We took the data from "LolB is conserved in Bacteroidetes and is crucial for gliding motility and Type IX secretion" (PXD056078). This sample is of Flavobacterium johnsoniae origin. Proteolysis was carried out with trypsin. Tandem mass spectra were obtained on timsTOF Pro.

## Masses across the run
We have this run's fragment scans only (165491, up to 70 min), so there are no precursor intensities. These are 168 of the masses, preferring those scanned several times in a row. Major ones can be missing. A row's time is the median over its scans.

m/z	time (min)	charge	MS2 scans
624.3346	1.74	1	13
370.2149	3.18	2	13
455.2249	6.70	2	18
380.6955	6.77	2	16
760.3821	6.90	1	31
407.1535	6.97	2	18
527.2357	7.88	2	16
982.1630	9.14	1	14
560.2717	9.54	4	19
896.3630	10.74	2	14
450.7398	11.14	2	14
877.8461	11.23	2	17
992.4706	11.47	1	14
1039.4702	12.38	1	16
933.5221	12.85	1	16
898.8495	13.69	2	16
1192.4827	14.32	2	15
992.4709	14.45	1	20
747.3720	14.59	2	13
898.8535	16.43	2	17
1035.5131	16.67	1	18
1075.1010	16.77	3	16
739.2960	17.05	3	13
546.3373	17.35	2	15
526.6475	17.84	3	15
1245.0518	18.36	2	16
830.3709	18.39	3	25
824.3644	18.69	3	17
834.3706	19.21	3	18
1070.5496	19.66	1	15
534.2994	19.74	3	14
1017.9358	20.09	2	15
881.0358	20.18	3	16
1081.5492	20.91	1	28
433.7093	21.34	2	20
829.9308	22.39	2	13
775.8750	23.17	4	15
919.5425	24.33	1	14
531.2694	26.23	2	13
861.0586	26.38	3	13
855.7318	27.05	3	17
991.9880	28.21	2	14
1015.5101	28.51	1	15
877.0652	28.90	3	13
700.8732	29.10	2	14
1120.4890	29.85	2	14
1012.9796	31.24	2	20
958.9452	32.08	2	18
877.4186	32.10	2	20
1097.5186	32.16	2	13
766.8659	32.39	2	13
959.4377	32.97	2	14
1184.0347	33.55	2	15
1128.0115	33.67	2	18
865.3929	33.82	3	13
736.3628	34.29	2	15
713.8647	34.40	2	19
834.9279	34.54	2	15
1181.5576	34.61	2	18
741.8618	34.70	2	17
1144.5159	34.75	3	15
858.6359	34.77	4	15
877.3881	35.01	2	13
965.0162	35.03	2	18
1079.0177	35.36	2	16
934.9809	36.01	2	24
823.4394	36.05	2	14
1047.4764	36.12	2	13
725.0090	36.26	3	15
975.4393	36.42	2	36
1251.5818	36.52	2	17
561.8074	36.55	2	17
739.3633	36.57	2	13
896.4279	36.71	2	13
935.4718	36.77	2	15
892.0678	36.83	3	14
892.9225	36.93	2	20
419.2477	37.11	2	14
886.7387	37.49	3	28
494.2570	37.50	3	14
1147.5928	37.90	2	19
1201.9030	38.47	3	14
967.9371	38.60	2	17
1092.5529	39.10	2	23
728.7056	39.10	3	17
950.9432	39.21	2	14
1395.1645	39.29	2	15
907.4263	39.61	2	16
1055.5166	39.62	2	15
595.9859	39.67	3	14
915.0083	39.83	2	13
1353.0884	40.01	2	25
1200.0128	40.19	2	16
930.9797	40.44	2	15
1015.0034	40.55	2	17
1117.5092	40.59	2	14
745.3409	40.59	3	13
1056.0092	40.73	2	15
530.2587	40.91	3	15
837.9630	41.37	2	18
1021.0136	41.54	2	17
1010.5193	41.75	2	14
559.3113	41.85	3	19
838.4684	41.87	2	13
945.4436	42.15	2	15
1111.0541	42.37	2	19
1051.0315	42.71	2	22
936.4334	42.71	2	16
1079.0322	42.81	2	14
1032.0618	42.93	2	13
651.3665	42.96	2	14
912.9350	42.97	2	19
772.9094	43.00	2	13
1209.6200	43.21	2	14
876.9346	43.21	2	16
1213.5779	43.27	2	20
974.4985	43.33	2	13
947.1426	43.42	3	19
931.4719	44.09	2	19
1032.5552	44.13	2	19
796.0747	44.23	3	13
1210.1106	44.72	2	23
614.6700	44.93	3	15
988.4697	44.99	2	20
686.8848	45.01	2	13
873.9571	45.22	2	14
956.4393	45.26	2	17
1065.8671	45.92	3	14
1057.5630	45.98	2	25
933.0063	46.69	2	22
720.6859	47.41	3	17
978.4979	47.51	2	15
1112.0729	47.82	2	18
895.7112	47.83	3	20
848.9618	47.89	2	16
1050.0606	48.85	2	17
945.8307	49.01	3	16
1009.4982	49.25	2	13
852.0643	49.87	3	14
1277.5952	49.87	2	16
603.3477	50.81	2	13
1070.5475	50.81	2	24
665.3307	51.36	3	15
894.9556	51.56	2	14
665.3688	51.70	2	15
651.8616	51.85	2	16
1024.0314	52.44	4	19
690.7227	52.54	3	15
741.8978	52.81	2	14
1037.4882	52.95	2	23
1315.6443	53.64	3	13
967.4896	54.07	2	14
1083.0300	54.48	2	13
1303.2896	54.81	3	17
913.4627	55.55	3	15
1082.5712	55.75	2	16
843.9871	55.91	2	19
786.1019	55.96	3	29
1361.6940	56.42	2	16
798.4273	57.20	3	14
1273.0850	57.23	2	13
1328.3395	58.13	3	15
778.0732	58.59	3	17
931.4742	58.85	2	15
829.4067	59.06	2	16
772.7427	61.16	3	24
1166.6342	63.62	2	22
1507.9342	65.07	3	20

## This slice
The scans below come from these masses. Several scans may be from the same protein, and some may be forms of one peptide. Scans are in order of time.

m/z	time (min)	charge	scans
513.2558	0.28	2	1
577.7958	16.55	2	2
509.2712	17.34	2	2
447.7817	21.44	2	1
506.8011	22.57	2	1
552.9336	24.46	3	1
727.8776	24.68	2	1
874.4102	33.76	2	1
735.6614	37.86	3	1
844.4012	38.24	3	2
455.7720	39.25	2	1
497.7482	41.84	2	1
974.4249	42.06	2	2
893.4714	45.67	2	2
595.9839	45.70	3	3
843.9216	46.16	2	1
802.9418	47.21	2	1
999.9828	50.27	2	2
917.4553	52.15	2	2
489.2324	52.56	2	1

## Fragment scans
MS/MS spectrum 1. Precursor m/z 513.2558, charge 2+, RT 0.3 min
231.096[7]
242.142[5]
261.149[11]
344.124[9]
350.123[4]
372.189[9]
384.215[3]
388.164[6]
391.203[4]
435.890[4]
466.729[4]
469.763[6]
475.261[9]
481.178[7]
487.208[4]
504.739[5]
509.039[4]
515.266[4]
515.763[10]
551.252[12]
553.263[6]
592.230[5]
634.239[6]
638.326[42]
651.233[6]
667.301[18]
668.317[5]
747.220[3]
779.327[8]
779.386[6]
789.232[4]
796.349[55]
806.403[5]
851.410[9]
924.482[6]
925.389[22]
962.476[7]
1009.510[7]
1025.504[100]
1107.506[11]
Sequences that fit:
- SGDKYAASAR | about even
Interpreted peaks: 475.261 y5; 504.739 precursor-NH3^2; 551.252 b5; 638.326 y6; 1025.504 precursor
Looks chimeric with: TEENYENK, charge 2, m/z 513.72; its peaks: 231.096 b2; 553.263 y4; 667.301 y5; 796.349 y6; 925.389 y7

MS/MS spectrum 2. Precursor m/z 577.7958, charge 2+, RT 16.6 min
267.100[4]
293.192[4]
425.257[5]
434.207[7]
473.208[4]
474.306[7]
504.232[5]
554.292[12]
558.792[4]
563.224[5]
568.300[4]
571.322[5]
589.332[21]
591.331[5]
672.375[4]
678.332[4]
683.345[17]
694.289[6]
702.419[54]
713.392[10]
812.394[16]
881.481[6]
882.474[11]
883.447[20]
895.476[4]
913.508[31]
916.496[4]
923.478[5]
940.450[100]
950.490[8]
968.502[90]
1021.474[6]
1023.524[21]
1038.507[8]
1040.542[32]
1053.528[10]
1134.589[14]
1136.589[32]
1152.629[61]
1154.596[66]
Sequences that fit:
- TLGAEEEHLR | almost certain
Interpreted peaks: 425.257 y3; 683.345 y5; 812.394 y6; 940.450 y8; 1053.528 y9

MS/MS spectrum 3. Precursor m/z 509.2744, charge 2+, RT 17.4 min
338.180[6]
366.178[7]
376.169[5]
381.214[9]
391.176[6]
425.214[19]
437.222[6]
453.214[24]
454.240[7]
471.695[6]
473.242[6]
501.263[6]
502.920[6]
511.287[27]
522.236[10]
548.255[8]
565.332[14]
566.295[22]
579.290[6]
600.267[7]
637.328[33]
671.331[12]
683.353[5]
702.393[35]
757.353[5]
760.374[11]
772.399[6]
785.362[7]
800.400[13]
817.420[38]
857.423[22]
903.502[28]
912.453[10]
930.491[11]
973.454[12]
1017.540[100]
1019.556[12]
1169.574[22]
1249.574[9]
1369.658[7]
Sequences that fit:
- SIDHIAYAK | almost certain
Interpreted peaks: 366.178 internal-IDH; 381.214 y3; 425.214 a4; 453.214 b4; 565.332 y5; 566.295 b5; 637.328 b6; 702.393 y6; 772.399 a7; 800.400 b7; 817.420 y7; 930.491 y8; 1017.540 precursor

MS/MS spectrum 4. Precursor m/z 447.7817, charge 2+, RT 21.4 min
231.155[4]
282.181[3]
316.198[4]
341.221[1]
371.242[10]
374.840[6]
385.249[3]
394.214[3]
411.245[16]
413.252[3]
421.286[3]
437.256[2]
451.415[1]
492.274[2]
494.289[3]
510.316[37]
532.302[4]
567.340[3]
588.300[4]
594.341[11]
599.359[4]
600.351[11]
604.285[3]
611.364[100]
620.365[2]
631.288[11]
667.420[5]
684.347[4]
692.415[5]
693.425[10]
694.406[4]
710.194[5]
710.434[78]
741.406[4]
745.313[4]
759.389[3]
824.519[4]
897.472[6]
Sequences that fit:
- ALVHQAKK | more likely than not
Interpreted peaks: 594.341 y5-NH3; 611.364 y5; 710.434 y6

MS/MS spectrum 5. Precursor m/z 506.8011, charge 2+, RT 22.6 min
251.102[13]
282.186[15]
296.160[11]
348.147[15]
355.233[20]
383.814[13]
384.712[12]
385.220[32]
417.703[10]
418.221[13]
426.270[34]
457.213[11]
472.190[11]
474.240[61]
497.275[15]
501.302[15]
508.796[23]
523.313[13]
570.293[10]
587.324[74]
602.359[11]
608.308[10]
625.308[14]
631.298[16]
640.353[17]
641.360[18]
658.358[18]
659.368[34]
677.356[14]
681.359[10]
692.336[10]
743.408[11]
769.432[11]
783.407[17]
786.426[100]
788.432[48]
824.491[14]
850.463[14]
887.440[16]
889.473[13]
Sequences that fit:
- LIQALGQNR | almost certain
Interpreted peaks: 355.233 b3; 426.270 b4; 457.213 y4-NH3; 474.240 y4; 570.293 y5-NH3; 587.324 y5; 658.358 y6; 786.426 y7

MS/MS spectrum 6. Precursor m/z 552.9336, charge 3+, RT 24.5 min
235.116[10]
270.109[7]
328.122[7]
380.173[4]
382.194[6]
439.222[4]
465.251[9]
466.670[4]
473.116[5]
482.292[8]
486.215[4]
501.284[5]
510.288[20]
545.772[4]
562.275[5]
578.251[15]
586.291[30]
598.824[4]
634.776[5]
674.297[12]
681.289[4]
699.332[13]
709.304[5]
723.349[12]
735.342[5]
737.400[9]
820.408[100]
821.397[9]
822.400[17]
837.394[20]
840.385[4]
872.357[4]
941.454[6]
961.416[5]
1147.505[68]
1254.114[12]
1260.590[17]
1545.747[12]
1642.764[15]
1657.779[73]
Sequences that fit:
- KMHIPDDPHFYEK | almost certain
Interpreted peaks: 380.173 b3-NH3; 382.194 internal-MHI; 439.222 y3; 482.292 a4; 510.288 b4; 586.291 y4; 674.297 internal-PHFYE; 699.332 y11^2; 723.349 y5; 820.408 y6; 837.394 b7; 1147.505 y9; 1260.590 y10

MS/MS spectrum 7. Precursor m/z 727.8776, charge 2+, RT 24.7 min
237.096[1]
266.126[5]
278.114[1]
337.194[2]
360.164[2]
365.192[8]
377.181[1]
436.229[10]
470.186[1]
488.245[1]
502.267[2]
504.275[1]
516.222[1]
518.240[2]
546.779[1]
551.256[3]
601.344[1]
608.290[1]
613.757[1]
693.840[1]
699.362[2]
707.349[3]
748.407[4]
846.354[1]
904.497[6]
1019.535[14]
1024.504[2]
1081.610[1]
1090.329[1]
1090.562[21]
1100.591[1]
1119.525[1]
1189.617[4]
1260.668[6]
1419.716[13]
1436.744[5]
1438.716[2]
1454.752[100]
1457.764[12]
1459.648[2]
Sequences that fit:
- GHAVAN(+0.98)GVFVAAANR | almost certain
Interpreted peaks: 266.126 b3; 365.192 b4; 436.229 b5; 502.267 y5; 551.256 b6; 601.344 y6; 608.290 b7; 699.362 y14^2; 707.349 b8; 748.407 y7; 904.497 y9; 1019.535 y10; 1024.504 b11; 1090.562 y11; 1189.617 y12; 1260.668 y13; 1454.752 precursor

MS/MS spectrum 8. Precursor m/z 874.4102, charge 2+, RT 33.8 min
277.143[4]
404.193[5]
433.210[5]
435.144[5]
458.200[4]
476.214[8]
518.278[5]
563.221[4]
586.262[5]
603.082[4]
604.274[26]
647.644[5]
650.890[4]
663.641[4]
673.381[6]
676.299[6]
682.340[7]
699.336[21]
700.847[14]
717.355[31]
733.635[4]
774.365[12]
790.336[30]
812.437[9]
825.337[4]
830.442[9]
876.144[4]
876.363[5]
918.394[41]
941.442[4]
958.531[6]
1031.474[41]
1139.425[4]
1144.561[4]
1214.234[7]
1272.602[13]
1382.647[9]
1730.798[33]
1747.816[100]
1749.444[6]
Sequences that fit:
- EAFQQILQNNEEER | almost certain
Interpreted peaks: 404.193 internal-FQQ; 433.210 y3; 458.200 b4-H2O; 476.214 b4; 586.262 b5-H2O; 604.274 b5; 676.299 y5; 699.336 b6-H2O; 700.847 y11^2; 717.355 b6; 774.365 y12^2; 790.336 y6; 812.437 b7-H2O; 830.442 b7; 918.394 y7; 1031.474 y8; 1144.561 y9; 1272.602 y10; 1382.647 y11-H2O; 1747.816 precursor

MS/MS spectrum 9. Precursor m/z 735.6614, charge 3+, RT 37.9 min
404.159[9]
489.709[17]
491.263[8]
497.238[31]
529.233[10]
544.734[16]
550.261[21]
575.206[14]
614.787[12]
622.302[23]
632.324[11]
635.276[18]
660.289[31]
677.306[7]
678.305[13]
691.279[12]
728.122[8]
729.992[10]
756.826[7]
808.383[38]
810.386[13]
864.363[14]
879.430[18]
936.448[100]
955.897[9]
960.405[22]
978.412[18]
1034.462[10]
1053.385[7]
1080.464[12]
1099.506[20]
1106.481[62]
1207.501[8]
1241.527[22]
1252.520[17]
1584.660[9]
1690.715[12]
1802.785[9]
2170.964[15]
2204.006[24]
Sequences that fit:
- EKEQYGENQYGAWMNVMK | almost certain
Interpreted peaks: 489.709 b8^2; 491.263 y4; 497.238 b4-H2O; 544.734 b9-H2O^2; 550.261 y9^2; 622.302 y5; 635.276 b10^2; 660.289 b5-H2O; 678.305 b5; 729.992 precursor-NH3^3; 808.383 y6; 864.363 b7; 879.430 y7; 936.448 y8; 955.897 b16-NH3^2; 960.405 b8-H2O; 978.412 b8; 1099.506 y9; 1106.481 b9; 1252.520 b10-NH3; 1690.715 y14

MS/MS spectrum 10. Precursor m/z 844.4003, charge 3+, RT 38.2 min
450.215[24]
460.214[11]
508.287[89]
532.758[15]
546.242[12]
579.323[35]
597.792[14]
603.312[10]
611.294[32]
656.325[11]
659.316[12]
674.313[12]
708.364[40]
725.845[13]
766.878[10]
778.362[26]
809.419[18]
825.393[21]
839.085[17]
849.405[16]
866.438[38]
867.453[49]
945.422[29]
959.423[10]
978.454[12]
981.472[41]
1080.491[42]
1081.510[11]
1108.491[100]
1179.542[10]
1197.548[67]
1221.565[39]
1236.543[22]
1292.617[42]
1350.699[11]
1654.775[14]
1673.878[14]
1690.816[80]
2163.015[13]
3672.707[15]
Sequences that fit:
- MAGIYHNSAYIIDTDGTEAGLYR | highly likely
Interpreted peaks: 508.287 y4; 532.758 y10-H2O^2; 546.242 b10-NH3^2; 579.323 y5; 611.294 b11^2; 659.316 b12-NH3^2; 708.364 y6; 766.878 b14-H2O^2; 809.419 y7; 849.405 y8-NH3; 866.438 y8; 945.422 b9; 981.472 y9; 1080.491 a10; 1108.491 b10; 1179.542 y11-H2O; 1197.548 y11; 1221.565 b11; 1292.617 y12-H2O

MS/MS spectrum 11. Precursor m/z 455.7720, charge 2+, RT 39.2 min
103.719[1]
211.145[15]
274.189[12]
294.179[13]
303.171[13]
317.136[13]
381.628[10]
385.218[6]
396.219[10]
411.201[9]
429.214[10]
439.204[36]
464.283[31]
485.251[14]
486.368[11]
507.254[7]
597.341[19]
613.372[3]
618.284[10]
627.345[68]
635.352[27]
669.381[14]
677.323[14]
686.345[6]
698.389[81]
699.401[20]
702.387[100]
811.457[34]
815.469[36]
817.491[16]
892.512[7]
Sequences that fit:
- VLAYFGLK | more likely than not
Interpreted peaks: 464.283 y4; 627.345 y5; 698.389 y6; 811.457 y7

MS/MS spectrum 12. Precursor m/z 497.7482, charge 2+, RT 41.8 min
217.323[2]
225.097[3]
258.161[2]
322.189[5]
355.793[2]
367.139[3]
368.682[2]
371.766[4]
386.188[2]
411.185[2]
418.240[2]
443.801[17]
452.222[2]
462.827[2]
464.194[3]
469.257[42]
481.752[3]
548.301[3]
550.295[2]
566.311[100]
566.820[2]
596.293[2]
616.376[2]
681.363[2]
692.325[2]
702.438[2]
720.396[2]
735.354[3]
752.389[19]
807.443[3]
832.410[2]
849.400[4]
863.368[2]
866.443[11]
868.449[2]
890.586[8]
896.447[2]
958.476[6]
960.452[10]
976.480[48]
Sequences that fit:
- QNWPFFR | almost certain
Interpreted peaks: 225.097 b2-H2O; 322.189 y2; 411.185 b3-H2O; 469.257 y3; 548.301 y4-H2O; 566.311 y4; 752.389 y5; 849.400 y6-NH3; 866.443 y6

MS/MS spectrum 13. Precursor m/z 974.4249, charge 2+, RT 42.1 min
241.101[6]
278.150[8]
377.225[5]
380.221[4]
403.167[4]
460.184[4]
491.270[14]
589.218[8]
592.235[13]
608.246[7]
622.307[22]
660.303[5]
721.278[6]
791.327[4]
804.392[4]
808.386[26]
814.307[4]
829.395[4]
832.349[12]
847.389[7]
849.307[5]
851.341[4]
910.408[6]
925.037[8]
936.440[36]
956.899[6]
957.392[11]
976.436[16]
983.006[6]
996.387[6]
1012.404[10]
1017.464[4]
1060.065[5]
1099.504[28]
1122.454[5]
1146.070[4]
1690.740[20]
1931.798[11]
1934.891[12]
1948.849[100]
Relative to scan 9, this peptide measures about 257.13 Da lighter. The peaks in common include scan 9's y4, y5, y6, y8, y9 and y14. Moved by the same mass: scan 9's b8 to 721.278 (b6 here).
Sequences that fit:
- EQYGENQYGAWMNVMK | almost certain
Interpreted peaks: 278.150 y2; 377.225 y3; 403.167 b3-H2O; 460.184 b4-H2O; 491.270 y4; 589.218 b5-H2O; 622.307 y5; 721.278 b6; 808.386 y6; 936.440 y8; 1012.404 b8; 1099.504 y9; 1122.454 b10-H2O; 1690.740 y14

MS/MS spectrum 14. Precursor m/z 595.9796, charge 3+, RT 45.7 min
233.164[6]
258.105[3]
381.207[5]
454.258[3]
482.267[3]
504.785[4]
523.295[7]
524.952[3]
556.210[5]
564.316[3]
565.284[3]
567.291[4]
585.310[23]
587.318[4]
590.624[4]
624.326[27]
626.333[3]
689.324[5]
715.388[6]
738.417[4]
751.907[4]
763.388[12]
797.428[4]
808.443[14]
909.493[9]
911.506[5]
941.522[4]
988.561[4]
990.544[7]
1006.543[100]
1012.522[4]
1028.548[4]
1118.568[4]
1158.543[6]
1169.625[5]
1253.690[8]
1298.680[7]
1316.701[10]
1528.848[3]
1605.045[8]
Sequences that fit:
- GAEVLFYPTAIGWHPK | almost certain
Interpreted peaks: 258.105 b3; 523.295 internal-VLFY; 585.310 y10^2; 624.326 y5; 626.333 internal-PTAIGW; 715.388 y12^2; 808.443 y7; 909.493 y8; 1006.543 y9; 1169.625 y10; 1298.680 y11-H2O; 1316.701 y11; 1528.848 y13

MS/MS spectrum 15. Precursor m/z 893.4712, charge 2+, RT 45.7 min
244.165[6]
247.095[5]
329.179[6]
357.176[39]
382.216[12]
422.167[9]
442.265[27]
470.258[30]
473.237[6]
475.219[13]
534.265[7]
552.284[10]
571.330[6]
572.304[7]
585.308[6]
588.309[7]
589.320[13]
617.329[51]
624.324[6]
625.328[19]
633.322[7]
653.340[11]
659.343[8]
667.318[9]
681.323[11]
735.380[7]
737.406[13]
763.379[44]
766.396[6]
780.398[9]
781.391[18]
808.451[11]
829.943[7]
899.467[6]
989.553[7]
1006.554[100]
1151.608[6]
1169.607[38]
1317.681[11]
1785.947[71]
The same neutral mass as scan 14, in a different charge state and at about the same time. Recurring here: that scan's y5, y7, y9, y10 and y10^2.
Sequences that fit:
- GAEVLFYPTAIGWHPK | almost certain
Interpreted peaks: 244.165 y2; 329.179 a4; 357.176 b4; 442.265 a5; 470.258 b5; 585.308 y10^2; 617.329 b6; 624.324 y5; 737.406 y6; 780.398 b7; 808.451 y7; 1006.554 y9; 1151.608 y10-H2O; 1169.607 y10

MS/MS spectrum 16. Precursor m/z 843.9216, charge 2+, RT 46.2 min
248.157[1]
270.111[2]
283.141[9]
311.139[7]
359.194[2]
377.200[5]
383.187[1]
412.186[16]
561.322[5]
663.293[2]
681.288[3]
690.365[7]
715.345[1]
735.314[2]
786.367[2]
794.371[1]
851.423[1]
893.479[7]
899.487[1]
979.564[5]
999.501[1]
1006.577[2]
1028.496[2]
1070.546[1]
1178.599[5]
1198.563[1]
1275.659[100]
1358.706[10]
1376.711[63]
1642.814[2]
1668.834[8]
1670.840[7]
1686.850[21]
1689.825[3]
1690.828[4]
Sequences that fit:
- YFTPGDLGFQAIETK | almost certain
Interpreted peaks: 248.157 y2; 283.141 a2; 311.139 b2; 359.194 y3-H2O; 377.200 y3; 412.186 b3; 561.322 y5; 681.288 b6; 794.371 b7; 893.479 y8; 1178.599 y11; 1275.659 y12; 1358.706 y13-H2O; 1376.711 y13

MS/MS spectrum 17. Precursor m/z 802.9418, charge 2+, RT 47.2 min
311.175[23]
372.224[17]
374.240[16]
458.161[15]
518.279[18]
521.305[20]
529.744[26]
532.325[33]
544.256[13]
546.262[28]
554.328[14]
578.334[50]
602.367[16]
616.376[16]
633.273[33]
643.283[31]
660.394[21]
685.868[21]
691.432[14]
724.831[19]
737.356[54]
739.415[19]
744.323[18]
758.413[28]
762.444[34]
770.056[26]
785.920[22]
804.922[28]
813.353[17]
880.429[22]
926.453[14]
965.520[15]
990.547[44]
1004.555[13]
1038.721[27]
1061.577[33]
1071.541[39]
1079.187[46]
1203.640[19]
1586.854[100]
Sequences that fit:
- QSLGTDGIAAIGFGLGK | more likely than not
Interpreted peaks: 311.175 b3-H2O; 374.240 y4; 521.305 y5; 578.334 y6; 762.444 y8

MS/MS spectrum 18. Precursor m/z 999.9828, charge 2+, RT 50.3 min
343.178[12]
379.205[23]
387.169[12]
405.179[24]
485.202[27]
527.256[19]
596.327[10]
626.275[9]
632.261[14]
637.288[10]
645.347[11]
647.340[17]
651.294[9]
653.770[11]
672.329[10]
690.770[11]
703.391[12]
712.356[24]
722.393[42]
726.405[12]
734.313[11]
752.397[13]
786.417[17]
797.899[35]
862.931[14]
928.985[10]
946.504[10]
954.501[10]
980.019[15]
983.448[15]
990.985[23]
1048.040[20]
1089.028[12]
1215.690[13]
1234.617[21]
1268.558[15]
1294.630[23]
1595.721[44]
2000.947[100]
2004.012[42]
Sequences that fit:
- QFEPFGPQNMTPVFMTK | about even
Interpreted peaks: 379.205 y3; 387.169 b3-H2O; 405.179 b3; 485.202 b4-NH3; 632.261 b5-NH3; 722.393 y6; 797.899 y14^2; 990.985 precursor-H2O^2

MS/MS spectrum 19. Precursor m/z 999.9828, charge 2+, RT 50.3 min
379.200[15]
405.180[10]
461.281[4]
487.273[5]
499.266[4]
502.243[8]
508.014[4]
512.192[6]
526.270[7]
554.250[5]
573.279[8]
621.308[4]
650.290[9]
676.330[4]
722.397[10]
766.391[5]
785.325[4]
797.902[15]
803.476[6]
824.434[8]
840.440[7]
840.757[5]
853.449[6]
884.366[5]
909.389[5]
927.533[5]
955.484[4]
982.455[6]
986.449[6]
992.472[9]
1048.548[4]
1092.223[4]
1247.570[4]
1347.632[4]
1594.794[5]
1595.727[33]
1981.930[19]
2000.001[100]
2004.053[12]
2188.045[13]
Sequences that fit:
- QFEPFGPQNMTPVFMTK | highly likely
Interpreted peaks: 379.200 y3; 405.180 b3; 502.243 b4; 526.270 y4; 722.397 y6; 797.902 y14^2; 1594.794 y14

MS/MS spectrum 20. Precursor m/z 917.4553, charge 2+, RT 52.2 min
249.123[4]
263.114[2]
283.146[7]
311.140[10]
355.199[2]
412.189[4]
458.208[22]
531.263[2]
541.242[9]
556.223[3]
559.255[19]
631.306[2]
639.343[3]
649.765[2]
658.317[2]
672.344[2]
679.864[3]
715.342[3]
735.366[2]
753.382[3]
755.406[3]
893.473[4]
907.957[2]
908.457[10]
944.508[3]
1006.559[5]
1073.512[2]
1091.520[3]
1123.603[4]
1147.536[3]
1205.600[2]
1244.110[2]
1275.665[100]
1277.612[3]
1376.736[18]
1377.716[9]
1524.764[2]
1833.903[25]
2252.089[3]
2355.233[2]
Compared with scan 16, this peptide measures about 147.07 Da heavier. The peaks in common include scan 16's y8 and y12. Moved by the same mass: scan 16's b2 to 458.208 (b3 here), b3 to 559.255 (b4 here).
Sequences that fit:
- FYFTPGDLGFQAIETK | highly likely
Interpreted peaks: 249.123 internal-FT; 283.146 a2; 311.140 b2; 412.189 internal-YFT; 458.208 b3; 531.263 a4; 541.242 b4-H2O; 559.255 b4; 753.382 y14-H2O^2; 893.473 y8; 908.457 precursor-H2O^2; 1006.559 y9; 1275.665 y12; 1833.903 precursor

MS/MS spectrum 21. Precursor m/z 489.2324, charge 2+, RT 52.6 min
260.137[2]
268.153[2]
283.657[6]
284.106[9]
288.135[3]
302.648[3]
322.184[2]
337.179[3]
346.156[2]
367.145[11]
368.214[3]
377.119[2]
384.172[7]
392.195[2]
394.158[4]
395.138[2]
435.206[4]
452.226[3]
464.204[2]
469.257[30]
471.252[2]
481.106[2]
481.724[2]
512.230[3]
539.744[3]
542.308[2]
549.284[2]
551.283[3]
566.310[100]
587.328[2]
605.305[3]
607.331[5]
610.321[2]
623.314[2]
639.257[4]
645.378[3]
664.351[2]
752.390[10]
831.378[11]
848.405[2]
Compared with scan 12, this peptide measures about 17.03 Da lighter. Shared peaks include scan 12's y3, y4 and y5.
Sequences that fit:
- (-17.03)-QNWPFFR | almost certain
Interpreted peaks: 283.657 y4^2; 384.172 a3; 392.195 internal-PFF; 395.138 b3-NH3; 452.226 y3-NH3; 469.257 y3; 549.284 y4-NH3; 566.310 y4; 639.257 b5-NH3; 752.390 y5

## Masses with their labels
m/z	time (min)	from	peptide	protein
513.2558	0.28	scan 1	SGDKYAASAR (uncertain)	Single-stranded-DNA-specific exonuclease RecJ (A5FMF3), if the peptide is right
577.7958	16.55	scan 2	TLGAEEEHLR	Single-stranded-DNA-specific exonuclease RecJ (A5FMF3)
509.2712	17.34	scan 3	SIDHIAYAK	Single-stranded-DNA-specific exonuclease RecJ (A5FMF3)
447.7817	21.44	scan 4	ALVHQAKK (uncertain)	Single-stranded-DNA-specific exonuclease RecJ (A5FMF3), if the peptide is right
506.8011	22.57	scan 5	LIQALGQNR	Single-stranded-DNA-specific exonuclease RecJ (A5FMF3)
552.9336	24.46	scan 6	KMHIPDDPHFYEK	Nitrilase/cyanide hydratase and apolipoprotein N-acyltransferase (A5FEE2)
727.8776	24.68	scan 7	GHAVAN(+0.98)GVFVAAANR	Nitrilase/cyanide hydratase and apolipoprotein N-acyltransferase (A5FEE2)
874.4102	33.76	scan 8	EAFQQILQNNEEER	Single-stranded-DNA-specific exonuclease RecJ (A5FMF3)
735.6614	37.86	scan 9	EKEQYGENQYGAWMNVMK	Nitrilase/cyanide hydratase and apolipoprotein N-acyltransferase (A5FEE2)
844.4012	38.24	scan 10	MAGIYHNSAYIIDTDGTEAGLYR	Nitrilase/cyanide hydratase and apolipoprotein N-acyltransferase (A5FEE2)
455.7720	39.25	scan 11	VLAYFGLK (uncertain)	Single-stranded-DNA-specific exonuclease RecJ (A5FMF3), if the peptide is right
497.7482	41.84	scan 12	QNWPFFR	Nitrilase/cyanide hydratase and apolipoprotein N-acyltransferase (A5FEE2)
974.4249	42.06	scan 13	EQYGENQYGAWMNVMK	Nitrilase/cyanide hydratase and apolipoprotein N-acyltransferase (A5FEE2)
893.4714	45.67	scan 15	GAEVLFYPTAIGWHPK	Nitrilase/cyanide hydratase and apolipoprotein N-acyltransferase (A5FEE2)
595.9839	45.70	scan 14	GAEVLFYPTAIGWHPK	Nitrilase/cyanide hydratase and apolipoprotein N-acyltransferase (A5FEE2)
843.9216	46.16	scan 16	YFTPGDLGFQAIETK	Nitrilase/cyanide hydratase and apolipoprotein N-acyltransferase (A5FEE2)
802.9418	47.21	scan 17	QSLGTDGIAAIGFGLGK (uncertain)	Single-stranded-DNA-specific exonuclease RecJ (A5FMF3), if the peptide is right
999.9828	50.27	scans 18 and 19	QFEPFGPQNMTPVFMTK	Single-stranded-DNA-specific exonuclease RecJ (A5FMF3)
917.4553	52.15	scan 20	FYFTPGDLGFQAIETK	Nitrilase/cyanide hydratase and apolipoprotein N-acyltransferase (A5FEE2)
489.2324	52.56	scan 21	(-17.03)-QNWPFFR	Nitrilase/cyanide hydratase and apolipoprotein N-acyltransferase (A5FEE2)

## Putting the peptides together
- Scans 2, 3, 5, 8 and 19: 5 peptides of Single-stranded-DNA-specific exonuclease RecJ (Fjoh_0590, A5FMF3). These scans cover residues 146-154, 202-210, 331-344, 471-487 and 497-506 of its 568 residues. Scans 1, 4, 11, 17 and 18 may belong here too.
- Scans 6, 7, 9, 10, 12, 13, 14, 15, 16, 20 and 21: 9 peptides of Nitrilase/cyanide hydratase and apolipoprotein N-acyltransferase (Fjoh_3416, A5FEE2). These scans cover residues 95-146, 171-219 and 273-279 of its 296 residues.